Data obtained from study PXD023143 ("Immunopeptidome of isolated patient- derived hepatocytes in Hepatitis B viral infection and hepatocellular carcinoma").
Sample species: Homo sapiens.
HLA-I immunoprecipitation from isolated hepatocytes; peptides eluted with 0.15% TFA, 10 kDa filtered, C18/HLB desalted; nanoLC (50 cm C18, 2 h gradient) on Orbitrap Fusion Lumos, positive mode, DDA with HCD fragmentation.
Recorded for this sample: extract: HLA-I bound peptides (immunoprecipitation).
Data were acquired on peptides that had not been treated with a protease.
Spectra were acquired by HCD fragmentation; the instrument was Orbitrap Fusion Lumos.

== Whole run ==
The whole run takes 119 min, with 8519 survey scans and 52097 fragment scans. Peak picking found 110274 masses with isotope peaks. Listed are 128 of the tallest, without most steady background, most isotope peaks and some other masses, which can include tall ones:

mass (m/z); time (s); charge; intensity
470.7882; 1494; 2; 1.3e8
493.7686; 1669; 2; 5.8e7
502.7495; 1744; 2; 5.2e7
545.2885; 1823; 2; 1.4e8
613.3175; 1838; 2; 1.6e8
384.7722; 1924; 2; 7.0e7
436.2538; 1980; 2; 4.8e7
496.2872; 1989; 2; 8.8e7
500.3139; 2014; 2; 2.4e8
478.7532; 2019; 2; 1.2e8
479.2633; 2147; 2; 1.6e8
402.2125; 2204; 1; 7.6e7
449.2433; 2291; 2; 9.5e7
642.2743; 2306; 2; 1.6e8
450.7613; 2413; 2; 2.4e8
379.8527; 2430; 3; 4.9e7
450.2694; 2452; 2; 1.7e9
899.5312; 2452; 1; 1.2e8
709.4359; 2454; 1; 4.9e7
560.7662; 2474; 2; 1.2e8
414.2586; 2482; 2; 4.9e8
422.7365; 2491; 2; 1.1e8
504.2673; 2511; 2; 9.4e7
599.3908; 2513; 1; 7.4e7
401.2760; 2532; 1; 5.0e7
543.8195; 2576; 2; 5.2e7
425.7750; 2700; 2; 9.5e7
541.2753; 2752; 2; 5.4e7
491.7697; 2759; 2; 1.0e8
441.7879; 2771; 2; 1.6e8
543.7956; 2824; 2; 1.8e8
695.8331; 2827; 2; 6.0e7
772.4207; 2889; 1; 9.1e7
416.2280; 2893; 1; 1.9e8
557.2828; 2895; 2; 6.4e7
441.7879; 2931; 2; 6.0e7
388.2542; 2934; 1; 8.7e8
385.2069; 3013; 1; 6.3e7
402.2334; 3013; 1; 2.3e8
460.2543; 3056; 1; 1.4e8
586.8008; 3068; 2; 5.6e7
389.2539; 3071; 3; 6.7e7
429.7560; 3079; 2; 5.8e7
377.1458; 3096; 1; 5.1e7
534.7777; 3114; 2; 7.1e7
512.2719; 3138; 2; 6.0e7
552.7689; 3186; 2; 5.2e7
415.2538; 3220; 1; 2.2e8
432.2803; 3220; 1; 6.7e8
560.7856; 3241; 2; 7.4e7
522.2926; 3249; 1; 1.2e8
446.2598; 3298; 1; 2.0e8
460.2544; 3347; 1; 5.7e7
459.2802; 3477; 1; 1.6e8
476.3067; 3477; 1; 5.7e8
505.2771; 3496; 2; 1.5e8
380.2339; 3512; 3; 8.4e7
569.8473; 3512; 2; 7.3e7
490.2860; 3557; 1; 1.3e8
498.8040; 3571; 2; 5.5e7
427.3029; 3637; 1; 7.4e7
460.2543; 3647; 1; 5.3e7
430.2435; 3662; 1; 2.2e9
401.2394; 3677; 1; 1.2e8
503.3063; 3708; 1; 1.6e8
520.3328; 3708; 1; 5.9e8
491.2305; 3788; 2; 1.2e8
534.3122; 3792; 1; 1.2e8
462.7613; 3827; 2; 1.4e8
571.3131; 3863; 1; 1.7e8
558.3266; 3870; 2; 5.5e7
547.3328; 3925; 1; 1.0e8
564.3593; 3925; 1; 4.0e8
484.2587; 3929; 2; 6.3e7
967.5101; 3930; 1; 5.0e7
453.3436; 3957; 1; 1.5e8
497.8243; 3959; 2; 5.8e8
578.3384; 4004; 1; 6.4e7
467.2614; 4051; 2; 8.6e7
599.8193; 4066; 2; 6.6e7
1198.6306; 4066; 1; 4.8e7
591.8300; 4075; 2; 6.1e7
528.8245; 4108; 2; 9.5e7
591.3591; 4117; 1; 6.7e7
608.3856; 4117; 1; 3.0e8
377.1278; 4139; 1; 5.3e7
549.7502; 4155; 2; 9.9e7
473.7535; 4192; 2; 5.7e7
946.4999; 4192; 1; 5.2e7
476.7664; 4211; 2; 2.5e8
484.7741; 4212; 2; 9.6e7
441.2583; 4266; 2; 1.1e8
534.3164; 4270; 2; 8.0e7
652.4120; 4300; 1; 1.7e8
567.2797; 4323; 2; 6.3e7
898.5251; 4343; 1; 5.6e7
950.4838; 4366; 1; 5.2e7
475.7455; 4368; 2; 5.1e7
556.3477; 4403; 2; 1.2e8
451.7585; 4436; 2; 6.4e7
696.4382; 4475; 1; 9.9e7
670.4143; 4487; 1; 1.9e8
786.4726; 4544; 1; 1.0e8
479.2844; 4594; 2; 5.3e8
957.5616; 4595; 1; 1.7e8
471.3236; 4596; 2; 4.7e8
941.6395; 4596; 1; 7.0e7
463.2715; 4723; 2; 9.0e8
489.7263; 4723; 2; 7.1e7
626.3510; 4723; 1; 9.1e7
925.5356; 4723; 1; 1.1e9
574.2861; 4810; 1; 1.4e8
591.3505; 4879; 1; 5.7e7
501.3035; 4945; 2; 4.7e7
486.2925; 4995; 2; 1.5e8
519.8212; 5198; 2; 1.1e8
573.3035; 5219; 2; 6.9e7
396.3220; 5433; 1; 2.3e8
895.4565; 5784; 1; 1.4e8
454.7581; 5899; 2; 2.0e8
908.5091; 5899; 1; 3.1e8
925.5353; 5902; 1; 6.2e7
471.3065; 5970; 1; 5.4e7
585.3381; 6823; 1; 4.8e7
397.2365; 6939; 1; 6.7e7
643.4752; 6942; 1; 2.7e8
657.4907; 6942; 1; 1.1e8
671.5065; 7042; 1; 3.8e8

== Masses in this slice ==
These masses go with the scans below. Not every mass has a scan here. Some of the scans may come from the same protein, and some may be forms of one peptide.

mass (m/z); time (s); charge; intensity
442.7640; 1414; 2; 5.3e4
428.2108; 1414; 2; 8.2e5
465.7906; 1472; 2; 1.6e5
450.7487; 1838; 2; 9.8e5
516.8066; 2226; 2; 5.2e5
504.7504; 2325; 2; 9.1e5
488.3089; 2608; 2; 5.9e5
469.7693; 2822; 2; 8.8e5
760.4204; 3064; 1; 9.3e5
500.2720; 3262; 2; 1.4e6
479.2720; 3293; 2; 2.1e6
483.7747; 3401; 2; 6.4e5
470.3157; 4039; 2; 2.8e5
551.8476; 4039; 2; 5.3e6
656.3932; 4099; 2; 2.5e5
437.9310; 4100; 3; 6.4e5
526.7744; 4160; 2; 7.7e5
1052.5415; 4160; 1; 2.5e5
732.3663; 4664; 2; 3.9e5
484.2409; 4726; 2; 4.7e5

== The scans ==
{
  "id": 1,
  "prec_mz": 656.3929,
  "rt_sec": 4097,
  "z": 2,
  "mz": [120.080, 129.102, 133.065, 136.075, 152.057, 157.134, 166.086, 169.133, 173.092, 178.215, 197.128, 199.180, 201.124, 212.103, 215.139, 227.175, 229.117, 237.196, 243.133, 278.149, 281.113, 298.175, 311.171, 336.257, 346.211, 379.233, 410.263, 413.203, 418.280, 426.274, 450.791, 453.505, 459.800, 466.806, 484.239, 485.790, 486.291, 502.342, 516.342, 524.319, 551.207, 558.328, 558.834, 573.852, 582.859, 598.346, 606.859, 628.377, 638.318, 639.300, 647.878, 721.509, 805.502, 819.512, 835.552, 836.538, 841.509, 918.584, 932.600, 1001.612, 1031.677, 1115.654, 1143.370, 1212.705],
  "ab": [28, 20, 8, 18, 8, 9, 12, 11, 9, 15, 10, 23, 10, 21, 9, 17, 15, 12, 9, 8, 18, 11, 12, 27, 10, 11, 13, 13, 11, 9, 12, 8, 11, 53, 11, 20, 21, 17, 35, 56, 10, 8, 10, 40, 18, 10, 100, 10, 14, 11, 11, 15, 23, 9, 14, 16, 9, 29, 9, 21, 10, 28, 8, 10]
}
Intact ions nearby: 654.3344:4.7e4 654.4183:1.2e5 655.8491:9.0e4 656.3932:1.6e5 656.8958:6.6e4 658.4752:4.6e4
Ranked matches:
1) VPNPRIKLIDF (0.99)
Ions assigned: 606.859: y10^2 | 573.852: b10^2 | 516.342: b9^2 | 918.584: b8 | 120.080: immonium F | 1115.654: y9 | 805.502: b7 | 199.180: int. LI-CO | 212.103: int. PN | 1001.612: y8 | 281.113: y2 | 227.175: int. LI | 229.117: int. ID | 721.509: int. PRIKLI | 166.086: y1 | 450.791: b8-H2O^2 | 311.171: b3 | 459.800: b8^2 | 169.133: a2 | 647.878: precursor-NH3^2 | 1031.677: b9 | 201.124: int. ID-CO | 598.346: y10-NH3^2 | 558.834: y9^2+i | 1212.705: y10 | 197.128: b2 | 558.328: y9^2

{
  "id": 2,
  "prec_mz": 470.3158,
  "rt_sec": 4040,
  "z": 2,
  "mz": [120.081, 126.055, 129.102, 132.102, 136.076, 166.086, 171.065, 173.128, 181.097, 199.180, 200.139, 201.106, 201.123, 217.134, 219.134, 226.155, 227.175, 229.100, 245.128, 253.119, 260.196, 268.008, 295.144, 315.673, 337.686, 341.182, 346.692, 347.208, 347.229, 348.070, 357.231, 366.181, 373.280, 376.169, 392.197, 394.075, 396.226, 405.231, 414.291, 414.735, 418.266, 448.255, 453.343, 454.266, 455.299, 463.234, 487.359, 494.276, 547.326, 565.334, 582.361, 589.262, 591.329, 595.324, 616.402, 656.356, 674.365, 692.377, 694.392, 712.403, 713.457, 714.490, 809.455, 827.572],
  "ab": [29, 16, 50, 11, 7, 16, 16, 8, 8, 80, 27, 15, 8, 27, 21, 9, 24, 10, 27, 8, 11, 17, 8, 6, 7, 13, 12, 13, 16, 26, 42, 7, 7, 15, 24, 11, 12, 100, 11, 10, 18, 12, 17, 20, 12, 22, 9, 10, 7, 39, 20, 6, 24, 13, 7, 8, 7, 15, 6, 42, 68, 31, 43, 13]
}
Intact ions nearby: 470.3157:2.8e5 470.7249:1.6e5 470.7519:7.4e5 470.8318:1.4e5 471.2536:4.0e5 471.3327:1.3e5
Ranked matches:
1) LLPKDIKL (0.70)
2) LLPGVIKTV (0.15)
Ions assigned (top candidate): 199.180: a2 | 713.457: y6 | 357.231: y6^2 | 227.175: b2 | 454.266: int. LPKD | 582.361: int. PKDIK | 341.182: int. PKD | 132.102: y1 | 260.196: y2 | 373.280: y3 | 616.402: y5
Probable second peptide in the scan: MPFFAKTV (2+, m/z 470.75): 219.134: y2 | 229.100: b2 | 347.229: y3 | 376.169: b3 | 418.266: y4 | 565.334: y5 | 712.403: y6 | 809.455: y7

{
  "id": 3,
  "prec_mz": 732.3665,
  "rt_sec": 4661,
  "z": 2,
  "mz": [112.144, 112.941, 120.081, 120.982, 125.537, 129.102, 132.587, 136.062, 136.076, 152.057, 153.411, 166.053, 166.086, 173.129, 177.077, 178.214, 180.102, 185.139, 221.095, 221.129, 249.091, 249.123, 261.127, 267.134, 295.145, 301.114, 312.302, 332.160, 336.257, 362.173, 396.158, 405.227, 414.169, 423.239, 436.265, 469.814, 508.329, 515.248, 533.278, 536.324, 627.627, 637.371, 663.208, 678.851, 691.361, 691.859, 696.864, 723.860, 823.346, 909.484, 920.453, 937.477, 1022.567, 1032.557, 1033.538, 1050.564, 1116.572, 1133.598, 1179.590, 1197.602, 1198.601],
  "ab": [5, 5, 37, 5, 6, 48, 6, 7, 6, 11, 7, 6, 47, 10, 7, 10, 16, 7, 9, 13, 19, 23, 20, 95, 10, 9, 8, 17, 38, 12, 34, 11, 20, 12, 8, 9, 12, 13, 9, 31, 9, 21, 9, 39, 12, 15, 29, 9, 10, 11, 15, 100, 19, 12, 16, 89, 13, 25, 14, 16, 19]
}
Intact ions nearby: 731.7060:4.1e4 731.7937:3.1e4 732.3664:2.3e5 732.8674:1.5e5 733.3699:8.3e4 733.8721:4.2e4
Ranked matches:
1) KFFLTNGEIM[Oxidation]TF (0.99)
Ions assigned: 937.477: b8 | 267.134: y2 | 1050.564: b9 | 166.086: y1 | 120.081: immonium F | 396.158: y3-H2O | 536.324: b4 | 1133.598: b10-CH4SO | 249.123: y2-H2O | 637.371: b5 | 261.127: int. IM[Oxidation] | 414.169: y3 | 1022.567: a9 | 1198.601: b10+i | 249.091: int. M[Oxidation]T | 1197.602: b10 | 1033.538: b9-NH3 | 920.453: b8-NH3 | 1179.590: b10-H2O | 362.173: int. IM[Oxidation]T | 508.329: a4 | 1032.557: b9-H2O | 423.239: b3 | 909.484: a8 | 405.227: b3-H2O | 295.145: int. FF | 723.860: precursor-NH3^2 | 301.114: int. NGE | 221.095: int. M[Oxidation]T-CO

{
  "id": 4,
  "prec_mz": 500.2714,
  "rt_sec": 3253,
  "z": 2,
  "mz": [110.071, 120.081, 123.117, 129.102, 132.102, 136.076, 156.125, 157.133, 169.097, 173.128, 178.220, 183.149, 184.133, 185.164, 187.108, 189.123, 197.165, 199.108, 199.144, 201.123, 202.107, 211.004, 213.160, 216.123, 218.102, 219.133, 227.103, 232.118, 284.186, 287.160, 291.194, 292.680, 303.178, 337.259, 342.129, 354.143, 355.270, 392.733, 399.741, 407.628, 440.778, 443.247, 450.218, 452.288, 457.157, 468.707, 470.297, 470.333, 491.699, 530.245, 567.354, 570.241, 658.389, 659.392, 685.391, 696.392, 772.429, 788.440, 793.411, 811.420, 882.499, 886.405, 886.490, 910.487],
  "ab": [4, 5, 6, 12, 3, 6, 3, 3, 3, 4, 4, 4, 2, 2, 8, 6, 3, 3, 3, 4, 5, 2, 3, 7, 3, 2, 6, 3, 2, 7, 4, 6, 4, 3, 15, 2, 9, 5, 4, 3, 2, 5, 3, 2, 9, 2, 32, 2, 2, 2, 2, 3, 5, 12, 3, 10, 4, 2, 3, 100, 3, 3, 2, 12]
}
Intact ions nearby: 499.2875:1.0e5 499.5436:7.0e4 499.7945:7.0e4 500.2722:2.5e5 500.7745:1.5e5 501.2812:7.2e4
Ranked matches:
1) KLLDPEDVA (0.99)
Ions assigned: 811.420: b7 | 470.297: b4 | 342.129: int. DPE | 910.487: b8 | 696.392: b6 | 457.157: int. DPED | 355.270: b3 | 227.103: int. PE | 189.123: y2 | 199.108: int. PE-CO | 793.411: b7-H2O | 337.259: b3-H2O | 530.245: y5 | 452.288: b4-H2O | 567.354: b5

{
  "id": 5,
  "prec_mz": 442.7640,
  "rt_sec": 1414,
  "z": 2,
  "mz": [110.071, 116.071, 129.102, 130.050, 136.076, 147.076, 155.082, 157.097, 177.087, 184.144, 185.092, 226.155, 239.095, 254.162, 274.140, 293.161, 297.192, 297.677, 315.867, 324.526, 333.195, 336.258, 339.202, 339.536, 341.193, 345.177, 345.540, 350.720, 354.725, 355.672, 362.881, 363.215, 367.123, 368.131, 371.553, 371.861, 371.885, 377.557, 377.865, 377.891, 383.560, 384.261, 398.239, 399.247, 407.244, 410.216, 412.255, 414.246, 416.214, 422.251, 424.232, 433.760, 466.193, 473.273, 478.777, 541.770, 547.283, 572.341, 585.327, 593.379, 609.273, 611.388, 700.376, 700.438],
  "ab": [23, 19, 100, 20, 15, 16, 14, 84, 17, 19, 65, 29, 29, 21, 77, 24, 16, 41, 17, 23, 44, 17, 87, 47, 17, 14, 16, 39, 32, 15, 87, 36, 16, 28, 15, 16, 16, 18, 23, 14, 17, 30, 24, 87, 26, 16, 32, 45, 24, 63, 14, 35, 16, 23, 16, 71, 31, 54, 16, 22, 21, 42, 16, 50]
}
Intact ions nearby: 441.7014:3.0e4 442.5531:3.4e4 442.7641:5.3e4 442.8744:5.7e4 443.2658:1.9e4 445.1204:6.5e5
Ranked matches:
1) SPKVKAPSA (0.99)
Ions assigned: 399.247: y8^2 | 157.097: a2 | 274.140: y3 | 185.092: b2 | 572.341: y6 | 700.438: y7 | 611.388: b6 | 350.720: y7^2 | 433.760: precursor-H2O^2 | 412.255: b4 | 354.725: b7^2 | 384.261: a4 | 398.239: b8^2 | 473.273: y5 | 593.379: b6-H2O | 177.087: y2 | 297.192: b6-H2O^2 | 345.177: y4

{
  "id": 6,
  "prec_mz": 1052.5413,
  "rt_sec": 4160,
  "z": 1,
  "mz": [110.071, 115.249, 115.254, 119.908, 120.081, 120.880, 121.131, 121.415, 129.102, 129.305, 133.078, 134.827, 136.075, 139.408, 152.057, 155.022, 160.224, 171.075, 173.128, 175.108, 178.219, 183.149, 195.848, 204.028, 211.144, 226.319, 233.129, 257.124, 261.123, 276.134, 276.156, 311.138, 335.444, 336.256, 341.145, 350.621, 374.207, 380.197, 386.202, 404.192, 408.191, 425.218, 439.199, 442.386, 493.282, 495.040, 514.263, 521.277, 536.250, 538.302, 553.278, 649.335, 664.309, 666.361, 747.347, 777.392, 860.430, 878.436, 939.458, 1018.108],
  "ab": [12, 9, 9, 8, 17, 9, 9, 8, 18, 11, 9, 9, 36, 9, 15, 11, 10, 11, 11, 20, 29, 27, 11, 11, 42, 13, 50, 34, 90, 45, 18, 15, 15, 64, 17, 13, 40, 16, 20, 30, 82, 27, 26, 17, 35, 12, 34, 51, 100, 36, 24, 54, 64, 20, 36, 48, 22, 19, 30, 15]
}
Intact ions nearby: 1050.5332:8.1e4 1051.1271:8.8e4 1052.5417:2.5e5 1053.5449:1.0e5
Ranked matches:
1) IPYFQQTGV (0.99)
Ions assigned: 536.250: int. PYFQ | 408.191: int. PYF | 664.309: int. PYFQQ | 649.335: b5 | 521.277: b4 | 777.392: b6 | 211.144: b2 | 374.207: b3 | 136.075: immonium Y | 493.282: a4 | 514.263: y5-H2O | 404.192: int. FQQ | 939.458: y8 | 183.149: a2 | 439.199: int. YFQ | 860.430: b7-H2O | 175.108: y2 | 386.202: y4-H2O | 878.436: b7 | 276.156: y3 | 120.081: immonium F

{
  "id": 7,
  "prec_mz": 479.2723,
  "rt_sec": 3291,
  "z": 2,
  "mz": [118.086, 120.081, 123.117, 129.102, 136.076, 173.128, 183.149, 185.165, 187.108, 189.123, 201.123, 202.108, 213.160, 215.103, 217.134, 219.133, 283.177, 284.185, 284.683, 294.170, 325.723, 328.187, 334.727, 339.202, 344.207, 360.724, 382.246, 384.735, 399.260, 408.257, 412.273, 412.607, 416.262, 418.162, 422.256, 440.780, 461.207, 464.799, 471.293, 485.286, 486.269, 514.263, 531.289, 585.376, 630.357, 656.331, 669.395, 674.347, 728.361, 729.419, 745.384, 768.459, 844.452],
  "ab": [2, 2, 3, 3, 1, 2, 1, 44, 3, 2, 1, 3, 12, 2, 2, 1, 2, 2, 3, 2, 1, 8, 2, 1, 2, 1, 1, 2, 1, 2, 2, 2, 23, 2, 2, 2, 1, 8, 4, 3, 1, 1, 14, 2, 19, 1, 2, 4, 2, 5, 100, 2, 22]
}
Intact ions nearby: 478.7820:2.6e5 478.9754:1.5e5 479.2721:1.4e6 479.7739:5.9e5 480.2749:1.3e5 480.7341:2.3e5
Ranked matches:
1) LVDARDVGL (0.65)
2) VIDGERVIG (0.30)
Ions assigned (top candidate): 745.384: y7 | 185.165: a2 | 844.452: y8 | 630.357: y6 | 213.160: b2 | 328.187: b3 | 187.108: int. VD-CO | 189.123: y2 | 215.103: int. VD | 728.361: y7-NH3

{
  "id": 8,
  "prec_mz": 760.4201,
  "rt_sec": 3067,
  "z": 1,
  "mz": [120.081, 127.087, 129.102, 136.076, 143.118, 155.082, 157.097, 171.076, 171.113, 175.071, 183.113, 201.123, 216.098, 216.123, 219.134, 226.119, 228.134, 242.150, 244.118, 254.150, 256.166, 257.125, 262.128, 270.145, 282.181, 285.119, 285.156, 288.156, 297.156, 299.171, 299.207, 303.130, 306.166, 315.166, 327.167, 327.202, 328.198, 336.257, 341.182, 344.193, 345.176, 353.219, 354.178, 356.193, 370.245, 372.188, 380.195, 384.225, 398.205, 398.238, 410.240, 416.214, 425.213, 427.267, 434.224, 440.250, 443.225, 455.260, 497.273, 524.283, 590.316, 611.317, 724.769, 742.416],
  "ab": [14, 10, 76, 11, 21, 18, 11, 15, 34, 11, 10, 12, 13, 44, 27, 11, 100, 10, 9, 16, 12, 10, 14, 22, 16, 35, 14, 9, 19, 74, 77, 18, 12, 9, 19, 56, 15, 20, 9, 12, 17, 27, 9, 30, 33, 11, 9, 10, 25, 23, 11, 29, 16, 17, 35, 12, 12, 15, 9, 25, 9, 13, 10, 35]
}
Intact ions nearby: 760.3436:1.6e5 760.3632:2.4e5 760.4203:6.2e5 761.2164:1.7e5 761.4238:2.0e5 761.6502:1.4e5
Ranked matches:
1) AVGVAGSSL (0.99)
Ions assigned: 228.134: b3 | 299.207: a4 | 327.202: b4 | 434.224: y5 | 742.416: precursor-H2O | 171.113: b2 | 370.245: a5 | 416.214: y5-H2O | 219.134: y2 | 524.283: b7-H2O | 398.238: b5 | 143.118: a2 | 303.130: int. AGSS | 345.176: y4-H2O | 427.267: a6 | 455.260: b6 | 285.156: int. GVAG | 216.098: int. AGS | 611.317: b8-H2O | 201.123: y2-H2O | 306.166: y3 | 256.166: int. VGV | 590.316: y7 | 315.166: int. VAGS | 288.156: y3-H2O

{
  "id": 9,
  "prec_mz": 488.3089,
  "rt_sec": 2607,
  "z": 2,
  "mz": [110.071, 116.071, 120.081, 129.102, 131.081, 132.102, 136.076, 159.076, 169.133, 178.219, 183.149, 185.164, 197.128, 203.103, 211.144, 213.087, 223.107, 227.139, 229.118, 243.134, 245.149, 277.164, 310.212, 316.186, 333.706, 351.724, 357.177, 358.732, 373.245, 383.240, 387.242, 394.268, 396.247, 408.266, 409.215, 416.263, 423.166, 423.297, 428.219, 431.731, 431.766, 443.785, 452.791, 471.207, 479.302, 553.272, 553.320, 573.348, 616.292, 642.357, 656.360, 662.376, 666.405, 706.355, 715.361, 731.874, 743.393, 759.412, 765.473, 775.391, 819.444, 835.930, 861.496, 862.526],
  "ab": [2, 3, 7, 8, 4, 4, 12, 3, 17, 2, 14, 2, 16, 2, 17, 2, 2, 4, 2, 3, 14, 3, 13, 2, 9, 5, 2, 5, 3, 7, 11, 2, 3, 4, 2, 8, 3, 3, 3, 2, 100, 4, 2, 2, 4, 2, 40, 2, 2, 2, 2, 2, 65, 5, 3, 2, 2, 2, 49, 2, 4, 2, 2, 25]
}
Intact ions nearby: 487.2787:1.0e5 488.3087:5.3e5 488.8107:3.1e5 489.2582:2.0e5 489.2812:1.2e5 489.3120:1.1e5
Ranked matches:
1) LPVLHRVAA (0.99)
Ions assigned: 431.766: y8^2 | 666.405: y6 | 765.473: y7 | 553.320: y5 | 862.526: y8 | 211.144: b2 | 169.133: int. PV-CO | 197.128: int. PV | 183.149: a2 | 310.212: b3 | 333.706: y6^2 | 416.263: y4 | 383.240: y7^2 | 358.732: b6^2 | 479.302: precursor-H2O^2 | 408.266: b7^2 | 443.785: b8^2 | 277.164: y5^2 | 423.297: b4 | 110.071: immonium H

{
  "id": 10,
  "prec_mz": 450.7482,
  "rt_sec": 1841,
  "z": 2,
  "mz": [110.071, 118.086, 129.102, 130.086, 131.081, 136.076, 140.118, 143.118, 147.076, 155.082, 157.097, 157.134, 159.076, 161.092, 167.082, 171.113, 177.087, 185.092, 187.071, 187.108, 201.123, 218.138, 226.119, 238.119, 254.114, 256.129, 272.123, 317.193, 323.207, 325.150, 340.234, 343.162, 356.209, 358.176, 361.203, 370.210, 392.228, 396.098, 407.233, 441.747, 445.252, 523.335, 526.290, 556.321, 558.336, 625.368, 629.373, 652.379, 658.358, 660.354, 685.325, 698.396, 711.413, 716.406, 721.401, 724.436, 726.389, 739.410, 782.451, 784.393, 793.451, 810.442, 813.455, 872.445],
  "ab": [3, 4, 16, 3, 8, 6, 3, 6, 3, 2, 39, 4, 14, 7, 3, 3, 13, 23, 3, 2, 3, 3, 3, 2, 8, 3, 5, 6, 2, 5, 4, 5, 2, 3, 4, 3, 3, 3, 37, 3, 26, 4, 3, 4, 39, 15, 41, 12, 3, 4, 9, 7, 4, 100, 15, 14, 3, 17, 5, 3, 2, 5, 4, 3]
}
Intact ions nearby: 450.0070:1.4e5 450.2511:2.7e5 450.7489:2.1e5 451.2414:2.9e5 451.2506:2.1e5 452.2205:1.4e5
Ranked matches:
1) SPSALQRAA (0.99)
Ions assigned: 716.406: y7 | 629.373: y6 | 558.336: y5 | 157.097: a2 | 407.233: y8^2 | 445.252: y4 | 185.092: b2 | 159.076: int. SA | 131.081: int. SA-CO | 254.114: b3-H2O | 698.396: y7-H2O | 161.092: y2 | 317.193: y3 | 272.123: b3 | 325.150: b4-H2O | 343.162: b4 | 813.455: y8 | 256.129: int. PSA | 441.747: precursor-H2O^2 | 167.082: b2-H2O | 238.119: int. PSA-H2O

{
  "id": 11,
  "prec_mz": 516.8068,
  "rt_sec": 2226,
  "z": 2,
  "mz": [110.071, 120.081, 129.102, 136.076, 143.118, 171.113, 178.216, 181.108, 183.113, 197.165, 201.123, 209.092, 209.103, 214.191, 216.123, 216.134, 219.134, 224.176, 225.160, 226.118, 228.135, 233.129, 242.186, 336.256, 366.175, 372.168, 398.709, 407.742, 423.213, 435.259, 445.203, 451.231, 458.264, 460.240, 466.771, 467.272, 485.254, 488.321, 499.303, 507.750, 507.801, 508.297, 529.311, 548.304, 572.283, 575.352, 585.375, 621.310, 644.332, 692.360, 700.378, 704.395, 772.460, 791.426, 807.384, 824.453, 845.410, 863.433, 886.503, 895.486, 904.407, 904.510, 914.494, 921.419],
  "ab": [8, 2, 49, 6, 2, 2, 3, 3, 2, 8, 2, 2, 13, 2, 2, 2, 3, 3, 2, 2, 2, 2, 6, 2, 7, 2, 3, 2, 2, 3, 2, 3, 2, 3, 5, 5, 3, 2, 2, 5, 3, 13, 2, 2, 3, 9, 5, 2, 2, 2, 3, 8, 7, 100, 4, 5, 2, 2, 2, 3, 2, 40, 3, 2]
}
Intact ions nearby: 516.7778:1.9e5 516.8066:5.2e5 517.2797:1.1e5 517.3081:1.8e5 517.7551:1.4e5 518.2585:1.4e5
Ranked matches:
1) KISESLRTV (0.99)
Ions assigned: 791.426: y7 | 904.510: y8 | 508.297: precursor-NH3^2 | 575.352: y5 | 704.395: y6 | 242.186: b2 | 224.176: b2-H2O | 219.134: y2 | 507.801: precursor-H2O^2 | 458.264: b4 | 201.123: y2-H2O | 214.191: a2 | 407.742: b7^2 | 225.160: b2-NH3 | 488.321: y4 | 886.503: y8-H2O

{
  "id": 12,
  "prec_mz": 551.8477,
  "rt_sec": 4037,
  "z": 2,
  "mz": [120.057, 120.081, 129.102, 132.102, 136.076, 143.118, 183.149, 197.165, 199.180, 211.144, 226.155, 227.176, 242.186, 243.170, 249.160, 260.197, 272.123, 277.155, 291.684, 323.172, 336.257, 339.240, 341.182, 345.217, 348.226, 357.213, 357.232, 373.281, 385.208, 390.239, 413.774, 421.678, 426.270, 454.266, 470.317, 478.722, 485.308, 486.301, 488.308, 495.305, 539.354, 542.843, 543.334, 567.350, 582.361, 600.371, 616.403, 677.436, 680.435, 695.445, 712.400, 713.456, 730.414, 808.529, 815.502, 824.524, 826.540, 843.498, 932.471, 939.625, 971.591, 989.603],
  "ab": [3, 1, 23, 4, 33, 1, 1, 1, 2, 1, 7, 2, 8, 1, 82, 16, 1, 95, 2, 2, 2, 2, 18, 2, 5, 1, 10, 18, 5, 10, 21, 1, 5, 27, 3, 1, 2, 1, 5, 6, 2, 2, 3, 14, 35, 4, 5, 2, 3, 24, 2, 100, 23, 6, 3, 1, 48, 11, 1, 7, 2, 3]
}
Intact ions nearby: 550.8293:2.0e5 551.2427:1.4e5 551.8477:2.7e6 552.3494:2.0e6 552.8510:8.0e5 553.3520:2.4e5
Ranked matches:
1) YLLPKDIKL (0.99)
Ions assigned: 713.456: y6 | 277.155: b2 | 249.160: a2 | 826.540: y7 | 582.361: int. PKDIK | 136.076: immonium Y | 454.266: int. LPKD | 695.445: y6-H2O | 730.414: b6 | 413.774: y7^2 | 373.281: y3 | 341.182: int. PKD | 260.197: y2 | 843.498: b7 | 357.232: y6^2 | 390.239: b3 | 242.186: y2-H2O | 226.155: int. PK | 939.625: y8 | 808.529: y7-H2O | 348.226: y6-H2O^2 | 616.403: y5 | 488.308: y4 | 132.102: y1 | 470.317: y8^2 | 543.334: precursor-NH3^2 | 815.502: a7 | 199.180: int. LL-CO | 485.308: int. KDIK | 339.240: int. LPK | 971.591: b8 | 712.400: b6-H2O | 227.176: int. LL | 542.843: precursor-H2O^2 | 211.144: int. LP | 243.170: y2-NH3 | 486.301: b8^2 | 357.213: int. KDI | 183.149: int. LP-CO

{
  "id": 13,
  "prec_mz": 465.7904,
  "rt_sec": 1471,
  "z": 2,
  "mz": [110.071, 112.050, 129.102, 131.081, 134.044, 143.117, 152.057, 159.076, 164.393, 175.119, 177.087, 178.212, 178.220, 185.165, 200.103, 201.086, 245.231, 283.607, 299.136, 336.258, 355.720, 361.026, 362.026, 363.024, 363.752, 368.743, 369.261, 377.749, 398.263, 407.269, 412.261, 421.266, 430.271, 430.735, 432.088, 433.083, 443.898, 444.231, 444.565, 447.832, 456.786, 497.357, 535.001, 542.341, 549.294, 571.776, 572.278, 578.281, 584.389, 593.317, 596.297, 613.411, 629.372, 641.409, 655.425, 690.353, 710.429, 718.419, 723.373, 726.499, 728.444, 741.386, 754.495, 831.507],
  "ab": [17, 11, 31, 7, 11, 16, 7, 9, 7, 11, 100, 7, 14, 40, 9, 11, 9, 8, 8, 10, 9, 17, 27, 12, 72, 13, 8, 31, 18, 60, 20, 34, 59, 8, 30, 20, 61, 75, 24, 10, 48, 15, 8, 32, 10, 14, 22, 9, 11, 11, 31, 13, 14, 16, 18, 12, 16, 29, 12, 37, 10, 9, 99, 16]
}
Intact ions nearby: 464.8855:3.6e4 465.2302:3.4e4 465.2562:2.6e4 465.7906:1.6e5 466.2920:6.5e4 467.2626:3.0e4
Ranked matches:
1) VIRKSGLSA (0.99)
Ions assigned: 177.087: y2 | 754.495: b7 | 456.786: precursor-H2O^2 | 185.165: a2 | 726.499: a7 | 421.266: b8^2 | 377.749: b7^2 | 718.419: y7 | 412.261: b8-H2O^2 | 641.409: b6 | 831.507: y8 | 497.357: b4 | 613.411: a6 | 368.743: b7-H2O^2 | 584.389: b5 | 159.076: y2-H2O | 369.261: b3

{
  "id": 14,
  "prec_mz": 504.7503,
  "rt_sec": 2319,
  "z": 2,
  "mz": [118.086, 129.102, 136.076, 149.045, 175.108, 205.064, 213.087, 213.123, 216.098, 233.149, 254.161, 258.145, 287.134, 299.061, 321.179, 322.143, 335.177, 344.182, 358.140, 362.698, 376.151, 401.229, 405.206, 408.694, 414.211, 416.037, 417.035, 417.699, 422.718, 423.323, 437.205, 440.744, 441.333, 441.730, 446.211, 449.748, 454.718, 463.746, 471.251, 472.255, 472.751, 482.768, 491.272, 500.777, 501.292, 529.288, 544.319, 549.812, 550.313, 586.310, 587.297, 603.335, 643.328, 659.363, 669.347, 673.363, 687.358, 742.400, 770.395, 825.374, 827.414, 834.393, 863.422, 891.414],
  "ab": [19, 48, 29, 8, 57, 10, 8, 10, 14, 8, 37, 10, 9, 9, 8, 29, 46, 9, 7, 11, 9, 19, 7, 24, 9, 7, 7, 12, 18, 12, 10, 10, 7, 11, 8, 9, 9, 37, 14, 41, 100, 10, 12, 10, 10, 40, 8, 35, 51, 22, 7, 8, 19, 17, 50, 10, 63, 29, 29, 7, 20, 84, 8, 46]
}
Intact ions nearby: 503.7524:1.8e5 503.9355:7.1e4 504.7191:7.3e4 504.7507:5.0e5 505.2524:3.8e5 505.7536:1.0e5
Ranked matches:
1) RPFQGTM[Oxidation]GV (0.99)
Ions assigned: 472.751: precursor-CH4SO^2 | 834.393: b7 | 687.358: b6 | 175.108: y2 | 669.347: b6-H2O | 891.414: b8 | 335.177: b6-H2O^2 | 529.288: b4 | 254.161: b2 | 322.143: y3 | 770.395: b7-CH4SO | 408.694: b7-H2O^2 | 586.310: b5 | 827.414: b8-CH4SO | 401.229: b3 | 118.086: y1 | 659.363: a6 | 417.699: b7^2 | 501.292: a4 | 205.064: int. M[Oxidation]G | 258.145: y3-CH4SO | 437.205: b8-H2O^2 | 344.182: b6^2 | 287.134: int. QGT | 446.211: b8^2 | 863.422: a8

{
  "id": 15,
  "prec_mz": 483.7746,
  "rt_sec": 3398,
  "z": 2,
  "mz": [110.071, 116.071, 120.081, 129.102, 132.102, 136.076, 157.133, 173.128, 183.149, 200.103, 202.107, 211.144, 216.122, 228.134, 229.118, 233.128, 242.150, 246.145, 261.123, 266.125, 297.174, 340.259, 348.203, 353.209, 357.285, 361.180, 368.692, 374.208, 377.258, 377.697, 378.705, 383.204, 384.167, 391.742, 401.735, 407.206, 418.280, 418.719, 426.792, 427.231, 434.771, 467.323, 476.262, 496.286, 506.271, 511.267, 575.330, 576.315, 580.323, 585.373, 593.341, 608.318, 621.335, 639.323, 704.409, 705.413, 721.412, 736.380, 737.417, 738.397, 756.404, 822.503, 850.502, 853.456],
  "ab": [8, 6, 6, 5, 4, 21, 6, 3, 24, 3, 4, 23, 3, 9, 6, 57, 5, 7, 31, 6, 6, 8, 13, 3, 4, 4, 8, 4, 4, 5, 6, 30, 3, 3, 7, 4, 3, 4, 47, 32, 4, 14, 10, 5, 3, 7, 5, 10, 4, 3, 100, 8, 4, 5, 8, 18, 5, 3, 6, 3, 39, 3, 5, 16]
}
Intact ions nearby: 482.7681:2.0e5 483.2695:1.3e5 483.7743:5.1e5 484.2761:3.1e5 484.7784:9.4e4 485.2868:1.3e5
Ranked matches:
1) LPYPIHQV (0.99)
Ions assigned: 593.341: y5 | 233.128: int. PY-CO | 756.404: y6 | 427.231: y7^2 | 261.123: int. PY | 383.204: y3 | 183.149: a2 | 211.144: b2 | 136.076: immonium Y | 853.456: y7 | 348.203: int. PIH | 576.315: y5-NH3 | 476.262: int. PIHQ | 228.134: y2-H2O | 608.318: int. PYPIH | 110.071: immonium H | 511.267: int. YPIH | 246.145: y2 | 266.125: int. HQ | 378.705: y6^2 | 229.118: y2-NH3 | 297.174: y5^2 | 496.286: y4 | 418.719: y7-NH3^2 | 374.208: b3 | 736.380: int. PYPIHQ

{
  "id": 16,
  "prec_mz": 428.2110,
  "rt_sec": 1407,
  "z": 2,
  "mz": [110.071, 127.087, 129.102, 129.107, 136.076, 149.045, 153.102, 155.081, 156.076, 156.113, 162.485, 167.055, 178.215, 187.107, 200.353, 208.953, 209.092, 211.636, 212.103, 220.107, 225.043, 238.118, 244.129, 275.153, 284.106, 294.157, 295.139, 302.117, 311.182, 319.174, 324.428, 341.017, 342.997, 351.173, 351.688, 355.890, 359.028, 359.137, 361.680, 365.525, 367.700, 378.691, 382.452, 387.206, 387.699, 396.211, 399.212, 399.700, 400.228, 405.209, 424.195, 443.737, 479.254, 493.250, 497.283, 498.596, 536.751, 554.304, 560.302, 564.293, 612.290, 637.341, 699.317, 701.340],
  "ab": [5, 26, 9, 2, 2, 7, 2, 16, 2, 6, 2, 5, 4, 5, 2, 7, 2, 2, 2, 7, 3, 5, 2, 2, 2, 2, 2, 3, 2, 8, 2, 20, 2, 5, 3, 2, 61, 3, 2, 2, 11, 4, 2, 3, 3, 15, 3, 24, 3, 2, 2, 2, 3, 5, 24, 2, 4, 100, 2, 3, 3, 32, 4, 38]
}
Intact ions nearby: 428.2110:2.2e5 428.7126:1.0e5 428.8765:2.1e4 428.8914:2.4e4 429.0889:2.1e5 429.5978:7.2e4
Ranked matches:
1) GPM[Oxidation]GPRGAP (0.99)
Ions assigned: 554.304: y6 | 701.340: y7 | 637.341: y7-CH4SO | 127.087: a2 | 497.283: y5 | 399.700: y8^2 | 155.081: b2 | 396.211: precursor-CH4SO^2 | 367.700: y8-CH4SO^2 | 319.174: y7-CH4SO^2 | 187.107: y2 | 238.118: b3-CH4SO | 351.173: y7^2 | 302.117: b3 | 359.137: b4 | 400.228: y4 | 612.290: b6 | 311.182: int. GPR | 295.139: b4-CH4SO | 284.106: b3-H2O | 244.129: y3

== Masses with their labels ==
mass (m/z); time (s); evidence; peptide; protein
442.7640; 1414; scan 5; SPKVKAPSA; RASL11A
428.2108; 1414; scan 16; GPM[Oxidation]GPRGAP; COL3A1
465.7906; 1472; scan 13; VIRKSGLSA; MBD2
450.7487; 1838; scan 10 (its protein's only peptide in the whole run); SPSALQRAA; KCNH7 (rests on one peptide)
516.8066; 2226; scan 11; KISESLRTV; UTRN
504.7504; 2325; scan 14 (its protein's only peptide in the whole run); RPFQGTM[Oxidation]GV; CDCP1 (rests on one peptide)
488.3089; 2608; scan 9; LPVLHRVAA; UTRN (or a close relative)
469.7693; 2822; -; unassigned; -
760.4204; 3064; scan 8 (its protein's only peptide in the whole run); AVGVAGSSL; LSM14A (rests on one peptide)
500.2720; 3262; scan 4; KLLDPEDVA; UTRN
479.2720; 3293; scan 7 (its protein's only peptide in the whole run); LVDARDVGL (uncertain); UHRF2, if the peptide is right (rests on one peptide)
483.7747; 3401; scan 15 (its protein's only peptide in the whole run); LPYPIHQV; CLK2 (rests on one peptide)
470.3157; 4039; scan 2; LLPKDIKL (uncertain); RASL11A, if the peptide is right
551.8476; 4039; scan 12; YLLPKDIKL; RASL11A
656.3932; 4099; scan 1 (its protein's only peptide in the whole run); VPNPRIKLIDF; DAPK3 (rests on one peptide)
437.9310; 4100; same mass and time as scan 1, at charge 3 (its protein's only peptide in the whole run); VPNPRIKLIDF; DAPK3 (rests on one peptide)
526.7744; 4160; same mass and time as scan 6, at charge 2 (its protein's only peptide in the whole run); IPYFQQTGV; PGM1 (rests on one peptide)
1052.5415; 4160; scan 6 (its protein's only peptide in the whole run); IPYFQQTGV; PGM1 (rests on one peptide)
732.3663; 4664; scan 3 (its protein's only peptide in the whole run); KFFLTNGEIM[Oxidation]TF; MBL2 (rests on one peptide)
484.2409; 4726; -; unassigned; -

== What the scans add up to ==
- Scans 4, 9 and 11: 3 peptides of Utrophin (UTRN, P46939). These scans cover residues 226-234, 2159-2167 and 3052-3060 of its 3433 residues. 1 of the peptides could also come from a close relative.
- Scans 5 and 12: 2 peptides of Ras-like protein family member 11A (RASL11A, Q6T310). These scans cover residues 22-30 and 232-240 of its 242 residues. Scan 2 may belong here too.